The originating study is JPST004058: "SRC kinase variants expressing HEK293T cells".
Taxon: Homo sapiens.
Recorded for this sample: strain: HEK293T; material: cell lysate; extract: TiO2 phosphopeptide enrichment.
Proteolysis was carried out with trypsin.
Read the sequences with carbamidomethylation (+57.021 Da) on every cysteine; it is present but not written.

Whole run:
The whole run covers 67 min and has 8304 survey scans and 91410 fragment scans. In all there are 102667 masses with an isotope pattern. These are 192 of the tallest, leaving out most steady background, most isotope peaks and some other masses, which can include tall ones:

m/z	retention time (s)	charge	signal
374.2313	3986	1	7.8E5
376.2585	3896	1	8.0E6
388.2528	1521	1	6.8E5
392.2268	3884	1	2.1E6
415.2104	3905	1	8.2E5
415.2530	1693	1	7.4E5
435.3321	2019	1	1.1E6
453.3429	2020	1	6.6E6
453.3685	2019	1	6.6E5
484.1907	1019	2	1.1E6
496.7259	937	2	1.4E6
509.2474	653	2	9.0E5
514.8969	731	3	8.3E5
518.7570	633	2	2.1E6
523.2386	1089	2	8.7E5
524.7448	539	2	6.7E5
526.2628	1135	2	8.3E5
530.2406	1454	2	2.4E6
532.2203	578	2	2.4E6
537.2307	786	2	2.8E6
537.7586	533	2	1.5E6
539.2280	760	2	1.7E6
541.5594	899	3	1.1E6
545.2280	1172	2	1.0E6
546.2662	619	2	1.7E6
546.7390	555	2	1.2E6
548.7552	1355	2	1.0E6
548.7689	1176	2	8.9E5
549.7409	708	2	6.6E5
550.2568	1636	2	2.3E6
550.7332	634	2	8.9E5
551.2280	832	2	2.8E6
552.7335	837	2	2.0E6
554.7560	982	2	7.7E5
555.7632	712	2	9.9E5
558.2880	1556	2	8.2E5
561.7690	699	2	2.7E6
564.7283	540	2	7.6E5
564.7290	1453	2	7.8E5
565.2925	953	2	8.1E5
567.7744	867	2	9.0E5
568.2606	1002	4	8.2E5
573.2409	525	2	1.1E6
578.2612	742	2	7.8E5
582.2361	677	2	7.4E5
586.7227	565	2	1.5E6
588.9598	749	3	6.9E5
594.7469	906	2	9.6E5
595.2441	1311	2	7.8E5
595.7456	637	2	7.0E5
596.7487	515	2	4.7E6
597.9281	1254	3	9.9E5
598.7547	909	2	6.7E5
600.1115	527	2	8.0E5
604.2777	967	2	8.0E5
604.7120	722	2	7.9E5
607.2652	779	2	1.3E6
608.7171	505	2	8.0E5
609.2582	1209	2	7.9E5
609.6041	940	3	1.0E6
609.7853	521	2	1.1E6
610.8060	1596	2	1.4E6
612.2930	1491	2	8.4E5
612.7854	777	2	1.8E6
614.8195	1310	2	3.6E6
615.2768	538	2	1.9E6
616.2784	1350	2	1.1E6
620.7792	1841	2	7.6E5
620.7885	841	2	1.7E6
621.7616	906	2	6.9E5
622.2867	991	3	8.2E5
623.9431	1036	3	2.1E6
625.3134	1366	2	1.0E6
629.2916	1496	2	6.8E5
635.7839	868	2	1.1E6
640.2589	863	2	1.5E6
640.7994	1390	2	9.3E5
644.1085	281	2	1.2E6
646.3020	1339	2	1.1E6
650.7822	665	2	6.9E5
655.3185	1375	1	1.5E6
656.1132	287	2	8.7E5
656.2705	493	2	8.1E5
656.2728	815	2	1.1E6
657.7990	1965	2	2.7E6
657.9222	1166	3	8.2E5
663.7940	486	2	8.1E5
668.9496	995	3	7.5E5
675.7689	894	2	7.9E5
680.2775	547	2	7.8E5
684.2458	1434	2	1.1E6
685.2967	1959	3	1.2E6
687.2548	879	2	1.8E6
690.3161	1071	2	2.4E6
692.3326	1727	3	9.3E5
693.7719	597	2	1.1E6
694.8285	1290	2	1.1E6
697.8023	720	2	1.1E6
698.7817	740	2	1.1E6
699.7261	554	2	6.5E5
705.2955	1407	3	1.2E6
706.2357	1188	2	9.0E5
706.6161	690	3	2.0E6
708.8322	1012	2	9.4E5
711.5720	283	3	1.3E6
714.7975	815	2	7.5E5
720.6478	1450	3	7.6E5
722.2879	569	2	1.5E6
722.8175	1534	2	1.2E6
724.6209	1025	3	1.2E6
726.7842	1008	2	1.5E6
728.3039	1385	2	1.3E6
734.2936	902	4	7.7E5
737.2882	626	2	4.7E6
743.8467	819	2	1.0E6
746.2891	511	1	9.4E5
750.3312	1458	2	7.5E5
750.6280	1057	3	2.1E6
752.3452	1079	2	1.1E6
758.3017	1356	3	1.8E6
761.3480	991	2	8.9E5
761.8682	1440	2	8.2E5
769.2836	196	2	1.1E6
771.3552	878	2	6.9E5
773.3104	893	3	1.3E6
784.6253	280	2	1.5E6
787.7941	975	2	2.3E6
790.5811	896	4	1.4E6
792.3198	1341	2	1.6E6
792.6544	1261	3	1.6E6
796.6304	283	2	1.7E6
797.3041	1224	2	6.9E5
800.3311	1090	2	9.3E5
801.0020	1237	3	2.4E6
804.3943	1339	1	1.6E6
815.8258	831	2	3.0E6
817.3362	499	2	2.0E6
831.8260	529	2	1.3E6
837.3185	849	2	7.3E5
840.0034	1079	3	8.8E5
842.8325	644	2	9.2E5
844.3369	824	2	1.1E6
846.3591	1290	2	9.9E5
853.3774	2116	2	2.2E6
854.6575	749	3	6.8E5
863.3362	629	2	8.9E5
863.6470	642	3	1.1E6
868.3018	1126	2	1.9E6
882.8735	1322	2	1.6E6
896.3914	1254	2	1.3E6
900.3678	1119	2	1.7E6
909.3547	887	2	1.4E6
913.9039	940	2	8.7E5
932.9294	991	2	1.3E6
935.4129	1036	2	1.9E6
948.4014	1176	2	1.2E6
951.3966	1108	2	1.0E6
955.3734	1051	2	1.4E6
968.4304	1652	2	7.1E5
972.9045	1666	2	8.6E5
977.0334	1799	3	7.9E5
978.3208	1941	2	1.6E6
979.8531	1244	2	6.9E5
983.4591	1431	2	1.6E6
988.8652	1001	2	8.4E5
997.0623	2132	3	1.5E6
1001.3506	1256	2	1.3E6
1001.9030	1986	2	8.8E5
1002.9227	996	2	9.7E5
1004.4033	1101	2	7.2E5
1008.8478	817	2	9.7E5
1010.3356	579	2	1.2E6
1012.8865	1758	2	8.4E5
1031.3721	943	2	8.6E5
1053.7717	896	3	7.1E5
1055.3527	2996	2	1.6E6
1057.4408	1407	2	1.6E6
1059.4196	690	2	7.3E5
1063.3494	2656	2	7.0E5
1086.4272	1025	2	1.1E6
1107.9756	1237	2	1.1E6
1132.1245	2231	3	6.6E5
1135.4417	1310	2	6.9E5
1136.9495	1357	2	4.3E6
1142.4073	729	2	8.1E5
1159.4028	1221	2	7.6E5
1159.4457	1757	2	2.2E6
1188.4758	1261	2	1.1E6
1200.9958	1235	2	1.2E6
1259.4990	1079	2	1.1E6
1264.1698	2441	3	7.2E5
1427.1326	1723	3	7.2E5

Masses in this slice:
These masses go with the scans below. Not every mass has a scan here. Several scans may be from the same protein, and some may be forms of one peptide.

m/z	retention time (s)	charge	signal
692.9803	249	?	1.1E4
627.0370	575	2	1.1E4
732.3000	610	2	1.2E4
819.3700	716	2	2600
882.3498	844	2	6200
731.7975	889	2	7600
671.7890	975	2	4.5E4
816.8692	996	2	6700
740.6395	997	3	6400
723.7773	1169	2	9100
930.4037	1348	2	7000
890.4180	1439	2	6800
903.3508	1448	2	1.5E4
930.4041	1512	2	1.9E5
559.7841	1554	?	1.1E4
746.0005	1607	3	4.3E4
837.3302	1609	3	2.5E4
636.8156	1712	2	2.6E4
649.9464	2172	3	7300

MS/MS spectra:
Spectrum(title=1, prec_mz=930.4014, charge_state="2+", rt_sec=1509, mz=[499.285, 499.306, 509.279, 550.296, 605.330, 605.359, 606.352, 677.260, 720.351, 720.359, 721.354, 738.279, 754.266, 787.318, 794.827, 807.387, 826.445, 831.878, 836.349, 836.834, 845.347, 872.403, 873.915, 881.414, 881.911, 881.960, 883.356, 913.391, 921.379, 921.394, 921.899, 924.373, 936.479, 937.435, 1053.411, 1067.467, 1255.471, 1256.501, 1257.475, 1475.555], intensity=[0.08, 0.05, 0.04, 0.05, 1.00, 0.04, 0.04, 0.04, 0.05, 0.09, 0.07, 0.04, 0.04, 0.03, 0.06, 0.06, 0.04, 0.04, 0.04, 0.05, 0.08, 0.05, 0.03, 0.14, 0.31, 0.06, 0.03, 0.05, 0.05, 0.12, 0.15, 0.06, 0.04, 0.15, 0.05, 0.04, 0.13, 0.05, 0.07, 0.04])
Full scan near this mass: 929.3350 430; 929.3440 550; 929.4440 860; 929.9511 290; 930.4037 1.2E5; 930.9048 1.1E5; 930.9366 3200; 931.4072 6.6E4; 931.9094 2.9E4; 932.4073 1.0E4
Proposed peptide: VATLNS(ph)EEESDPPTYK
Assignment confidence: 0.99
Next best: none
From: Vigilin (HDLBP, Q00341)
Annotation: 499.285 = b5; 605.330 = y5; 720.359 = y6; 738.279 = y12²⁺; 794.827 = y13²⁺; 807.387 = y7; 831.878 = y15-H3PO4²⁺; 836.349 = y14-H2O²⁺; 836.834 = y14-NH3²⁺; 845.347 = y14²⁺; 881.414 = parent-H3PO4²⁺; 921.394 = parent-H2O²⁺; 921.899 = parent-NH3²⁺; 924.373 = b8; 1053.411 = b9; 1255.471 = b11; 1475.555 = y12

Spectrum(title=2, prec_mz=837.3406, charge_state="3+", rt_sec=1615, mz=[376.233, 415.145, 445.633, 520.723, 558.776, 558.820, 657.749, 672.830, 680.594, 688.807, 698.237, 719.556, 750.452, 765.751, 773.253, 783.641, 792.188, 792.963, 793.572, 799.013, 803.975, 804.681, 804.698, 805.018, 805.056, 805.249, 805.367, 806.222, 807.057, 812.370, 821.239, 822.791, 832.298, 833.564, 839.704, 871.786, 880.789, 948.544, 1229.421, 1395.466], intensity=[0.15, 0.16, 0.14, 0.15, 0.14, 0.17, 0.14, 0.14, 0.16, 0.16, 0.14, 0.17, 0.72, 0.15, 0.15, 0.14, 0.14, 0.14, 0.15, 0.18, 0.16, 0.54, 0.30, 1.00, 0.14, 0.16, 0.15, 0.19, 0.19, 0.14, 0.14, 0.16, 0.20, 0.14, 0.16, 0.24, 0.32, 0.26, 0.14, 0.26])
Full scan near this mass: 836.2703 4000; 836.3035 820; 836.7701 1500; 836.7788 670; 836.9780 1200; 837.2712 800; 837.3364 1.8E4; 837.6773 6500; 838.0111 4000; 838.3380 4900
Proposed peptide: S(ph)NSQSDSHDEEVS(ph)PTPPNPVVK
Assignment confidence: 0.20
Next best: SNS(ph)QSDSHDEEVS(ph)PTPPNPVVK (prob. 0.15); SNSQS(ph)DSHDEEVS(ph)PTPPNPVVK (prob. 0.15); SNSQSDS(ph)HDEEVS(ph)PTPPNPVVK (prob. 0.05)
From: cAMP-dependent protein kinase type I-beta regulatory subunit (PRKAR1B, P31321), if the peptide is right
Annotation, taking the likeliest candidate: 558.820 = y11-H3PO4²⁺; 698.237 = b12²⁺; 750.452 = y7; 804.681 = parent-H3PO4³⁺; 805.018 = parent-H3PO4³⁺+i; 871.786 = b15-H2O²⁺; 880.789 = b15²⁺; 948.544 = y9; 1395.466 = b12

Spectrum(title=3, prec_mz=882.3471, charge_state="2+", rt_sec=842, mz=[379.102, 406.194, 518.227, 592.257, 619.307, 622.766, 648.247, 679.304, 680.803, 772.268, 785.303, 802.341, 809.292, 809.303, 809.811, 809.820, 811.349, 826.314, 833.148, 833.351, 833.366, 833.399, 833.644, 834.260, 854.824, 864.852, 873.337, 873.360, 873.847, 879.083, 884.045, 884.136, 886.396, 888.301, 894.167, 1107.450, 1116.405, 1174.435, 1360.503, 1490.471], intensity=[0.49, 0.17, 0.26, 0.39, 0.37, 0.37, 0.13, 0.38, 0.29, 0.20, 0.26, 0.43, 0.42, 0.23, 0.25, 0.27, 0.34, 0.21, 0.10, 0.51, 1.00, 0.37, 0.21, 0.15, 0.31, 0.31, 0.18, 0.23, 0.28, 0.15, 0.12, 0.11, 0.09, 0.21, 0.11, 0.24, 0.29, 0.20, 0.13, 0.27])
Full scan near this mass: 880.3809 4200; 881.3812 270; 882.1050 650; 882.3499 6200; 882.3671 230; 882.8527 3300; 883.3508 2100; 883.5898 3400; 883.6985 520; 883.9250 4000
Proposed peptide: YY(ph)LHDDREGEGSDK
Assignment confidence: 0.85
Next best: Y(ph)YLHDDREGEGSDK (prob. 0.10)
From: Thyroid hormone receptor-associated protein 3 (THRAP3, Q9Y2W1)
Annotation, taking the likeliest candidate: 379.102 = a2; 406.194 = y4; 592.257 = y6; 622.766 = y11²⁺; 679.304 = y12²⁺; 772.268 = b5; 809.292 = b13²⁺; 833.366 = parent-H3PO4²⁺; 873.337 = parent-H2O²⁺; 873.847 = parent-NH3²⁺; 1107.450 = y10

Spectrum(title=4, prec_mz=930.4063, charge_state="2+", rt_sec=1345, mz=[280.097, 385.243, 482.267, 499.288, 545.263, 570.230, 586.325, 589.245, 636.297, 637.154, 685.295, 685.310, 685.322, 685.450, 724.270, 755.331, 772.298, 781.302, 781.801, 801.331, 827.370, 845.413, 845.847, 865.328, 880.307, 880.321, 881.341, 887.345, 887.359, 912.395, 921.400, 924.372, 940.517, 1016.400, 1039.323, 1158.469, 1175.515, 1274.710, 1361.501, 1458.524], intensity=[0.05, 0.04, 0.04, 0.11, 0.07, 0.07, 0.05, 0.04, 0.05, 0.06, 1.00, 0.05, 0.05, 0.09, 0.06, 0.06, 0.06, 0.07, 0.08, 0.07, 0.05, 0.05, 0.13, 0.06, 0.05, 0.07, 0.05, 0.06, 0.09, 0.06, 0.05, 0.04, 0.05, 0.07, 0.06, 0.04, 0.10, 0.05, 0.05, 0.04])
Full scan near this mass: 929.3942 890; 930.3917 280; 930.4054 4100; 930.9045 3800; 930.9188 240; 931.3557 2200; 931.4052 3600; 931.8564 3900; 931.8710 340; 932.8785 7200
Proposed peptide: VATLNSEEESDPPTY(ph)K
Assignment confidence: 0.85
Next best: none
From: Vigilin (HDLBP, Q00341)
Annotation: 385.243 = b4; 482.267 = b5-NH3; 499.288 = b5; 570.230 = y4-H2O; 586.325 = b6; 685.295 = y5; 827.370 = b8-NH3; 887.359 = y7; 921.400 = parent-H2O²⁺; 1016.400 = y8; 1158.469 = b11-NH3; 1175.515 = b11; 1361.501 = y11; 1458.524 = y12-NH3

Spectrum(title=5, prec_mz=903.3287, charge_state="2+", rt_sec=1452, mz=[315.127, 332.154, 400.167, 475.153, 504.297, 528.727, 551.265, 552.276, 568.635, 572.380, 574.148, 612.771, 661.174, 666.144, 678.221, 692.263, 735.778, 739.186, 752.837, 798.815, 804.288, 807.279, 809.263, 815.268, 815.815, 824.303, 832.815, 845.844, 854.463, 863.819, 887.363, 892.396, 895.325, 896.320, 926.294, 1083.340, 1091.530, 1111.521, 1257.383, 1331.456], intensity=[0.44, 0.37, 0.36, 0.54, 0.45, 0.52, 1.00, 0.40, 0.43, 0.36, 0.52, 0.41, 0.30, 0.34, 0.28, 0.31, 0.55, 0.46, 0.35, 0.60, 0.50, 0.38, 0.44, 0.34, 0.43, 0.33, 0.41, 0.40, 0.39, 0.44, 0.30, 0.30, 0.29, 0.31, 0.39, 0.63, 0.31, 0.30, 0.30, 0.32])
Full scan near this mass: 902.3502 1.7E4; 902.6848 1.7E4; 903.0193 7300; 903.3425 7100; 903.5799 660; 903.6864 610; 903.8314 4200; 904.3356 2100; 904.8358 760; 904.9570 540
Proposed peptide: AENCPY(ph)MHGDFPCK
Assignment confidence: 0.90
Next best: none
From: Zinc finger CCCH domain-containing protein 4 (ZC3H4, Q9UPT8)
Annotation: 315.127 = b3; 475.153 = b4; 551.265 = y4; 1083.340 = b8

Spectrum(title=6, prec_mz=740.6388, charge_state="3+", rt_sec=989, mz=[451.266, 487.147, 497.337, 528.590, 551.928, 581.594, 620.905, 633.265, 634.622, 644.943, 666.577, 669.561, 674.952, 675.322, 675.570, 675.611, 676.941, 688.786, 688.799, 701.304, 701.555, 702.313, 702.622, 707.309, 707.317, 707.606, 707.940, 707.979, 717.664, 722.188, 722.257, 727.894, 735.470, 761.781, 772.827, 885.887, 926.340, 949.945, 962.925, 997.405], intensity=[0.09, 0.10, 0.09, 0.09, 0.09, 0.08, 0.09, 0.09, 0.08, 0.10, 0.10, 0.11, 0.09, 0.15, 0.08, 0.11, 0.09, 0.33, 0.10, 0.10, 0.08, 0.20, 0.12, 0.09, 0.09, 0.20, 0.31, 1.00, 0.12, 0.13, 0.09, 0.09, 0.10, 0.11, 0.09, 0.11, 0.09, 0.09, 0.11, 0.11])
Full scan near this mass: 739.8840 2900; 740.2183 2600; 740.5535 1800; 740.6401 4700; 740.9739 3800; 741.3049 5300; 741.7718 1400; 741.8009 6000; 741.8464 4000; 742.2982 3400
Proposed peptide: KS(ph)PVGKS(ph)PPSTGSTYGS(ph)SQK
Assignment confidence: 0.10
Next best: KS(ph)PVGKS(ph)PPSTGSTYGSS(ph)QK (prob. 0.10); KS(ph)PVGKS(ph)PPSTGSTY(ph)GSSQK (prob. 0.10); KS(ph)PVGKS(ph)PPSTGS(ph)TYGSSQK (prob. 0.05)
From: Thyroid hormone receptor-associated protein 3 (THRAP3, Q9Y2W1), if the peptide is right
Annotation, taking the likeliest candidate: 451.266 = b5-H3PO4; 633.265 = b12-H2O²⁺; 688.786 = y13²⁺; 707.979 = parent-H3PO4³⁺; 962.925 = y18²⁺; 997.405 = y19-H3PO4²⁺

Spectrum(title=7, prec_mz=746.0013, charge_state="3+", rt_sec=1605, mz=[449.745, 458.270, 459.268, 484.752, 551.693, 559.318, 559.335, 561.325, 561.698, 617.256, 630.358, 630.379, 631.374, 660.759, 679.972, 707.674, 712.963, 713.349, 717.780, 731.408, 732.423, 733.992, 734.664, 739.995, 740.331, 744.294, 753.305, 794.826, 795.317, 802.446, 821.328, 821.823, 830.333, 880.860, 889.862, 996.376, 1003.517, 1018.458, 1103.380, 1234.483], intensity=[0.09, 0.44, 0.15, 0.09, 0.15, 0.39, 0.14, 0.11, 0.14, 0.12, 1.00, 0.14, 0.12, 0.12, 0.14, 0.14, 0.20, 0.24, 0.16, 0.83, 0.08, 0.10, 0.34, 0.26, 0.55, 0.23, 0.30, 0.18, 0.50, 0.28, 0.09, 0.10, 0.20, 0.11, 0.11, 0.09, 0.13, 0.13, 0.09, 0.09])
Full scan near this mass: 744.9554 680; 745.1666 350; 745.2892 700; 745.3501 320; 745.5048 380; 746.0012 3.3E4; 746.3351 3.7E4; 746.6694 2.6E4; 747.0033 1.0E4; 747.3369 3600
Proposed peptide: EAGLS(ph)QSHDDLSNATATPSVR
Assignment confidence: 0.60
Next best: EAGLSQS(ph)HDDLSNATATPSVR (prob. 0.30)
From: Phospholipid transfer protein C2CD2L (C2CD2L, O14523)
Annotation, taking the likeliest candidate: 449.745 = y9-H2O²⁺; 458.270 = y4; 551.693 = b10-H2O²⁺; 559.318 = y5; 630.358 = y6; 660.759 = b12²⁺; 713.349 = parent-H3PO4³⁺; 717.780 = b13²⁺; 731.408 = y7; 739.995 = parent-H2O³⁺; 740.331 = parent-NH3³⁺; 744.294 = b14-H2O²⁺; 753.305 = b14²⁺; 794.826 = b15-H2O²⁺; 795.317 = b15-NH3²⁺; 802.446 = y8; 830.333 = b16-H2O²⁺; 880.860 = b17-H2O²⁺; 889.862 = b17²⁺; 1003.517 = y10; 1018.458 = y19²⁺; 1103.380 = b10-NH3

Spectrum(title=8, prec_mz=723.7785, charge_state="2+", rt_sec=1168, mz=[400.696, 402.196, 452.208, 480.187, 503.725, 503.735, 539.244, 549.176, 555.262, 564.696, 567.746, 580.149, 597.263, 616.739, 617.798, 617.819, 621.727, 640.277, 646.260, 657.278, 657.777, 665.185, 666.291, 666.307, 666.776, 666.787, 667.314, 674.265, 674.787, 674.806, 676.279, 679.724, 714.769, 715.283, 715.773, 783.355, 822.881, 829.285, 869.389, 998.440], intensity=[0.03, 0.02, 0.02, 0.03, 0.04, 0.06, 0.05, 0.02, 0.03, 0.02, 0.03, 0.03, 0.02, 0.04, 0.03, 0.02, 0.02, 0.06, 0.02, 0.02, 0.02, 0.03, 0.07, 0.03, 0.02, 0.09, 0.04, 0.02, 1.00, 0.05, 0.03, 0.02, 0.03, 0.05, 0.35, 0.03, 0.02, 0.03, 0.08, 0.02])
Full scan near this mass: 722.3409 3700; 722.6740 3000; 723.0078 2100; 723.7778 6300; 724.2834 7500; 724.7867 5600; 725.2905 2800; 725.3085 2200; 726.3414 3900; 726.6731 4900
Proposed peptide: S(ph)SDAHSSWYNGR
Assignment confidence: 0.85
Next best: none
From: RNA-binding motif protein, X-linked 2 (RBMX2, Q9Y388)
Annotation: 480.187 = b5-H3PO4; 503.725 = y8²⁺; 539.244 = y9²⁺; 640.277 = y11²⁺; 665.185 = b6; 674.787 = parent-H3PO4²⁺; 714.769 = parent-H2O²⁺; 869.389 = y7

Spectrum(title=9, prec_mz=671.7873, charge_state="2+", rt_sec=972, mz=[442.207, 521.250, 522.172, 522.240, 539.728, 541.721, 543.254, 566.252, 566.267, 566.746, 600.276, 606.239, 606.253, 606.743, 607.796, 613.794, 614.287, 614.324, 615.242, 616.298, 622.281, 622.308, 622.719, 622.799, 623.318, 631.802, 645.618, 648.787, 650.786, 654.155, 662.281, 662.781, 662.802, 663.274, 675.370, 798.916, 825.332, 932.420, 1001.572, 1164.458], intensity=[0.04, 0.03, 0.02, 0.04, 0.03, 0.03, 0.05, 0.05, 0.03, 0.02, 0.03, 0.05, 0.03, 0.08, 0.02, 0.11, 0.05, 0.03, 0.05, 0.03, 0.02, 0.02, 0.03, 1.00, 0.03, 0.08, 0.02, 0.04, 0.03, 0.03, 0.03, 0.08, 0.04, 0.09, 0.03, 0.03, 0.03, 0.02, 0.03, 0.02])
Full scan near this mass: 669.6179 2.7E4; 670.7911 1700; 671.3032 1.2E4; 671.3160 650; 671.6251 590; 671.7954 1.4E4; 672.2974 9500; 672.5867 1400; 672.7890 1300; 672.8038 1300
Proposed peptide: RS(ph)SEEREAGEI
Assignment confidence: 0.55
Next best: RSS(ph)EEREAGEI (prob. 0.45)
From: Putative RNA-binding protein Luc7-like 2 (LUC7L2, Q9Y383)
Annotation, taking the likeliest candidate: 442.207 = b4-H3PO4; 522.172 = b4-H2O; 541.721 = b9²⁺; 606.239 = b10²⁺; 622.799 = parent-H3PO4²⁺; 662.781 = parent-H2O²⁺; 663.274 = parent-NH3²⁺; 825.332 = b6; 932.420 = y8

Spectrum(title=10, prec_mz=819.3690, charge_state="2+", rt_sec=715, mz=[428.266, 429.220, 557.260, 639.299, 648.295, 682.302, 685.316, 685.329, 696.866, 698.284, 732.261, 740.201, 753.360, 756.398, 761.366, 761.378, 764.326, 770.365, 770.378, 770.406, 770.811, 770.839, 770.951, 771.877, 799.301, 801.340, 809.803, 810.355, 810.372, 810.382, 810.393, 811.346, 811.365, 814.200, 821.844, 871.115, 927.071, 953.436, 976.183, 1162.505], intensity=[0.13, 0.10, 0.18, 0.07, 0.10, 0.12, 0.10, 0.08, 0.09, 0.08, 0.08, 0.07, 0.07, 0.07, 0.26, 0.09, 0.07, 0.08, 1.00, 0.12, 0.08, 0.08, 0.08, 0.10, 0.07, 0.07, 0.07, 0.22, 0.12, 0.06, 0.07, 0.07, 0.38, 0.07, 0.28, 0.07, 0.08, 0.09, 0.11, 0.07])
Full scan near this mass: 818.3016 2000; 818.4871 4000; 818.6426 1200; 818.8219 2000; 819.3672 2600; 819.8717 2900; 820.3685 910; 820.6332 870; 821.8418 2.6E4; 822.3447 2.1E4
Proposed peptide: EVQAEQPSSSS(ph)PRR
Assignment confidence: 0.75
Next best: EVQAEQPSSS(ph)SPRR (prob. 0.05)
From: RNA-binding motif protein, X-linked 2 (RBMX2, Q9Y388)
Annotation, taking the likeliest candidate: 428.266 = y3; 557.260 = b5; 682.302 = y5; 685.316 = b6; 770.378 = parent-H3PO4²⁺; 810.355 = parent-H2O²⁺; 953.436 = y8

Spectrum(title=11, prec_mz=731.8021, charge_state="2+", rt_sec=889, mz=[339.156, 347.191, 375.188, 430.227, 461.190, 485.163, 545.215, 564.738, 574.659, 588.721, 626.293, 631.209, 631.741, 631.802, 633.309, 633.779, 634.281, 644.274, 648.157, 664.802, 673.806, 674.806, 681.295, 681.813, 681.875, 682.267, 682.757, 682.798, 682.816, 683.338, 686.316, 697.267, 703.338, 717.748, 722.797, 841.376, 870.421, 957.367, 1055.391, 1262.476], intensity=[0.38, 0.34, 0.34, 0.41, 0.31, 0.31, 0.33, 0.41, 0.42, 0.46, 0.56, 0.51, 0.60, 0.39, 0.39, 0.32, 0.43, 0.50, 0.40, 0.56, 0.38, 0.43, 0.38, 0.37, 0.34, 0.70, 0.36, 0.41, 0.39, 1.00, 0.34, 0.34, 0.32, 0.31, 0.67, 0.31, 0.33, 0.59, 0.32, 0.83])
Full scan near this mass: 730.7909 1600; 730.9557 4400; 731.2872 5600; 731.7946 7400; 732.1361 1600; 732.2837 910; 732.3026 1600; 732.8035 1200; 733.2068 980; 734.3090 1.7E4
Proposed peptide: VTSSMSS(ph)PSM(ox)QPK
Assignment confidence: 0.55
Next best: VTSSMS(ph)SPSM(ox)QPK (prob. 0.35)
From: Liprin-alpha-1 (PPFIA1, Q13136)
Annotation, taking the likeliest candidate: 347.191 = a4; 375.188 = b4; 631.741 = y11²⁺; 682.267 = y12²⁺; 682.816 = parent-H3PO4²⁺; 686.316 = y6-NH3; 703.338 = y6; 722.797 = parent-H2O²⁺; 957.367 = y8; 1262.476 = y11

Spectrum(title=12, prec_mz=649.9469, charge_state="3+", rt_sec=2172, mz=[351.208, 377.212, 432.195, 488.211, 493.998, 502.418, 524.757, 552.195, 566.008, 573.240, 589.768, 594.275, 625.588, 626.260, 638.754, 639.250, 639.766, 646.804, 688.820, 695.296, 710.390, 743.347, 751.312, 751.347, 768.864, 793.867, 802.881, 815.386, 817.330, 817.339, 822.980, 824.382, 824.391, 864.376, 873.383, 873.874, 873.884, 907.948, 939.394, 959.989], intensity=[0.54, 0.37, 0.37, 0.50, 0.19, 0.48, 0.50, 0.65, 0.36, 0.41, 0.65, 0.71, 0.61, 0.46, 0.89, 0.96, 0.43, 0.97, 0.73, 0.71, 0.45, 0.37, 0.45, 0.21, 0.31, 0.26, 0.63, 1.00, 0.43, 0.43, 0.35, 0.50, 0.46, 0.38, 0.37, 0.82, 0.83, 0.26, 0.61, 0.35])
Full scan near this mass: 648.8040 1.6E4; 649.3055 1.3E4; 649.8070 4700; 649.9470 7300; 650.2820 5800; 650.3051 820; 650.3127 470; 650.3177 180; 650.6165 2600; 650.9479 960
Proposed peptide: AMLDQLMGTS(ph)RDGDTTR
Assignment confidence: 0.60
Next best: AMLDQLMGT(ph)SRDGDTTR (prob. 0.15); AMLDQLMGTSRDGDT(ph)TR (prob. 0.05); AMLDQLMGTSRDGDTT(ph)R (prob. 0.05)
From: Putative RNA-binding protein Luc7-like 2 (LUC7L2, Q9Y383)
Annotation, taking the likeliest candidate: 377.212 = y3; 573.240 = y10²⁺; 589.768 = y11-H3PO4²⁺; 638.754 = y11²⁺; 639.250 = y11²⁺+i; 695.296 = y12²⁺; 824.391 = y15-H3PO4²⁺; 864.376 = y15-H2O²⁺; 873.383 = y15²⁺

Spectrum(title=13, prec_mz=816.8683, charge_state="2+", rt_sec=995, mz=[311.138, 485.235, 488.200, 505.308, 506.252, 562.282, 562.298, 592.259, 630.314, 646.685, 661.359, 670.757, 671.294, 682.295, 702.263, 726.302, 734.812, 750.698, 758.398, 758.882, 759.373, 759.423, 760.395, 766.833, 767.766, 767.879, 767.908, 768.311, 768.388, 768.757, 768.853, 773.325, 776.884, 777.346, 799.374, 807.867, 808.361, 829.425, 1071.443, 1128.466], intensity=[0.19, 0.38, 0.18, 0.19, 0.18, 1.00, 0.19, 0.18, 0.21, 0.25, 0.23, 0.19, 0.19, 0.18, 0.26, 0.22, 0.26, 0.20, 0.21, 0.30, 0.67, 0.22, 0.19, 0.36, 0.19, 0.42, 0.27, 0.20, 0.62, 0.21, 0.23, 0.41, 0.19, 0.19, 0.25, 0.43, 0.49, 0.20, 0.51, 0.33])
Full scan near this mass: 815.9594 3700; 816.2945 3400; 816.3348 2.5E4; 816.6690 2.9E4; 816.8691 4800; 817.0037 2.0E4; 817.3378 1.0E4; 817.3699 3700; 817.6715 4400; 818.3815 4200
Proposed peptide: PEGSLHS(ph)SPVGPSSSK
Assignment confidence: 0.20
Next best: PEGS(ph)LHSSPVGPSSSK (prob. 0.10); PEGSLHSS(ph)PVGPSSSK (prob. 0.05)
From: Zinc finger CCCH domain-containing protein 4 (ZC3H4, Q9UPT8), if the peptide is right
Annotation, taking the likeliest candidate: 562.282 = y6; 661.359 = y7; 734.812 = b15-H2O²⁺; 758.398 = y8; 767.879 = parent-H3PO4²⁺; 777.346 = b8-H3PO4; 807.867 = parent-H2O²⁺; 808.361 = parent-NH3²⁺; 1071.443 = b10; 1128.466 = b11

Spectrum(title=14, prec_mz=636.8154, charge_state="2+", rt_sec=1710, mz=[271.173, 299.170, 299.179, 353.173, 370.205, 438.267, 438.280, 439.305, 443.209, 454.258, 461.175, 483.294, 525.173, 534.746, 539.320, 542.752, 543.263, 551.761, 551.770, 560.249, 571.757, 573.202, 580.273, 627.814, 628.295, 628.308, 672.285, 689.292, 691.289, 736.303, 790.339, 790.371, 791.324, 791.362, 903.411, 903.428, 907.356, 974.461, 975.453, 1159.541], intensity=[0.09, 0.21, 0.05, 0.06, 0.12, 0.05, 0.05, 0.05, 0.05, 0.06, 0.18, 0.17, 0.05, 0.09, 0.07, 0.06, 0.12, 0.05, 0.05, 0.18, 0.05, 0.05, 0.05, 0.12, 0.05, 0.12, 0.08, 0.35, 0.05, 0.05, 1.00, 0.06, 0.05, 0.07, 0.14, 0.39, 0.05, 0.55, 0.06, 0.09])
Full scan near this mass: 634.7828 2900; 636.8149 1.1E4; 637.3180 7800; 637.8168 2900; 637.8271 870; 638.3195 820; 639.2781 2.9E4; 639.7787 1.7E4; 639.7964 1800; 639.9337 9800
Proposed peptide: LGQALTEVY(ph)AK
Assignment confidence: 0.99
Next best: none
From: Vigilin (HDLBP, Q00341)
Annotation: 271.173 = a3; 299.170 = b3; 370.205 = b4; 443.209 = y7-H2O²⁺; 461.175 = y3; 483.294 = b5; 542.752 = y9-H2O²⁺; 551.761 = y9²⁺; 560.249 = y4; 571.757 = y10-NH3²⁺; 580.273 = y10²⁺; 627.814 = parent-H2O²⁺; 628.308 = parent-NH3²⁺; 689.292 = y5; 790.339 = y6; 903.428 = y7; 974.461 = y8; 1159.541 = y10

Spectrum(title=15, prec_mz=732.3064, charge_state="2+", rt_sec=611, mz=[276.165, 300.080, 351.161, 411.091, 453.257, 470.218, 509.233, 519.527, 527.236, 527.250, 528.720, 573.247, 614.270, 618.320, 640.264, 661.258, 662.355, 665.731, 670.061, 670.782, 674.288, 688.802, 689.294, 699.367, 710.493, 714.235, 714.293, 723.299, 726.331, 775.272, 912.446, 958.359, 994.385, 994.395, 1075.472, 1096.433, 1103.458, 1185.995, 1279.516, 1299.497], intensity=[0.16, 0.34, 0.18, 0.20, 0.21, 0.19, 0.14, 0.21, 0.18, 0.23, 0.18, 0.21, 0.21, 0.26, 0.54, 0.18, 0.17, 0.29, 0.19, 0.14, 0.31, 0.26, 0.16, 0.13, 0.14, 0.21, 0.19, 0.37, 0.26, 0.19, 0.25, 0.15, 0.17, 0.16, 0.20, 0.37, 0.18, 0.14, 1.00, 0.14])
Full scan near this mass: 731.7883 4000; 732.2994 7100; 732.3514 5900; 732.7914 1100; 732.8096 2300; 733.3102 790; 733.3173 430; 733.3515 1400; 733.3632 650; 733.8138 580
Proposed peptide: SPPSTGSTY(ph)GSSQK
Assignment confidence: 0.80
Next best: none
From: Thyroid hormone receptor-associated protein 3 (THRAP3, Q9Y2W1), if the peptide is right
Annotation: 351.161 = b4-H2O; 470.218 = b5; 509.233 = b6-H2O; 527.250 = b6; 614.270 = b7; 640.264 = y12²⁺; 688.802 = y13²⁺; 723.299 = parent-H2O²⁺; 958.359 = b9; 994.385 = y9; 1279.516 = y12; 1299.497 = b13-H2O

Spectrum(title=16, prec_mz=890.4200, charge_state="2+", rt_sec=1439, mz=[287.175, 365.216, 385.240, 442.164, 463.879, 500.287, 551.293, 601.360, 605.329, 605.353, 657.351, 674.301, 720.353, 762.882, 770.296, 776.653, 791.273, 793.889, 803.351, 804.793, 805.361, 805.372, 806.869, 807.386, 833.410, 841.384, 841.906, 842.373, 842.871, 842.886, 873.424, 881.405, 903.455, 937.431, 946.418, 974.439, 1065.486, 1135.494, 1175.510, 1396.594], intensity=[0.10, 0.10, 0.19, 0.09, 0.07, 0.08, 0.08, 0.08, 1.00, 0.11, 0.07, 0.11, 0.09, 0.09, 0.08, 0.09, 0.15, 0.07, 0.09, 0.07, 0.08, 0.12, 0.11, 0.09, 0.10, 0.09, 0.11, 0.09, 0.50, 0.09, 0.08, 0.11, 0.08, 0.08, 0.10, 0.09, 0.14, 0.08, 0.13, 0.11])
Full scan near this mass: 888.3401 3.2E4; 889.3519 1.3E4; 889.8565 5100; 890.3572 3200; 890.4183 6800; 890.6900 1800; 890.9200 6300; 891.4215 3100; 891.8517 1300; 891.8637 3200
Relative to scan 1, the neutral mass is about 79.96 Da lighter. Shared peaks include scan 1's y5, y6 and y7. Shifted by that mass, divided by the ion's charge: that scan's b11 to 1175.510, y14²⁺ to 805.361.
Proposed peptide: VATLNSEEESDPPTYK
Assignment confidence: 0.90
Next best: none
From: Vigilin (HDLBP, Q00341)
Annotation: 385.240 = b4; 605.329 = y5; 720.353 = y6; 805.361 = y14²⁺; 807.386 = y7; 881.405 = parent-H2O²⁺; 1065.486 = y9; 1175.510 = b11

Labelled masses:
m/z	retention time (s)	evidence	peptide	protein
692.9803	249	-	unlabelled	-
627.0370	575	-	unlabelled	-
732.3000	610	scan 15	SPPSTGSTY(ph)GSSQK (uncertain)	THRAP3, if the peptide is right
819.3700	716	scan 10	EVQAEQPSSSS(ph)PRR (site uncertain)	RBMX2
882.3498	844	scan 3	YY(ph)LHDDREGEGSDK (site uncertain)	THRAP3
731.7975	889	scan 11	VTSSMSS(ph)PSM(ox)QPK (site uncertain)	PPFIA1
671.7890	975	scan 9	RS(ph)SEEREAGEI (site uncertain)	LUC7L2
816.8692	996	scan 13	PEGSLHS(ph)SPVGPSSSK (only a guess)	ZC3H4, if the peptide is right
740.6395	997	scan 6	KS(ph)PVGKS(ph)PPSTGSTYGS(ph)SQK (only a guess)	THRAP3, if the peptide is right
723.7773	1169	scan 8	S(ph)SDAHSSWYNGR	RBMX2
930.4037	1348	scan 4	VATLNSEEESDPPTY(ph)K	HDLBP
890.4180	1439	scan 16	VATLNSEEESDPPTYK	HDLBP
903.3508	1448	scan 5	AENCPY(ph)MHGDFPCK	ZC3H4
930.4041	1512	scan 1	VATLNS(ph)EEESDPPTYK	HDLBP
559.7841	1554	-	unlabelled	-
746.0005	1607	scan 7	EAGLS(ph)QSHDDLSNATATPSVR (site uncertain)	C2CD2L
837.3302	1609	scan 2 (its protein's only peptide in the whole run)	S(ph)NSQSDSHDEEVS(ph)PTPPNPVVK (only a guess)	PRKAR1B, if the peptide is right (rests on one peptide)
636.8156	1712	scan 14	LGQALTEVY(ph)AK	HDLBP
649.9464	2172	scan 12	AMLDQLMGTS(ph)RDGDTTR (site uncertain)	LUC7L2

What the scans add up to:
- Scans 1, 4, 14 and 16: 2 peptides of Vigilin (HDLBP, Q00341). These scans cover residues 26-41 and 350-360 of its 1268 residues.
- Scans 8 and 10: 2 peptides of RNA-binding motif protein, X-linked 2 (RBMX2, Q9Y388). These scans cover residues 178-191 and 272-283 of its 322 residues.
- Scans 9 and 12: 2 peptides of Putative RNA-binding protein Luc7-like 2 (LUC7L2, Q9Y383). These scans cover residues 9-25 and 382-392 of its 392 residues.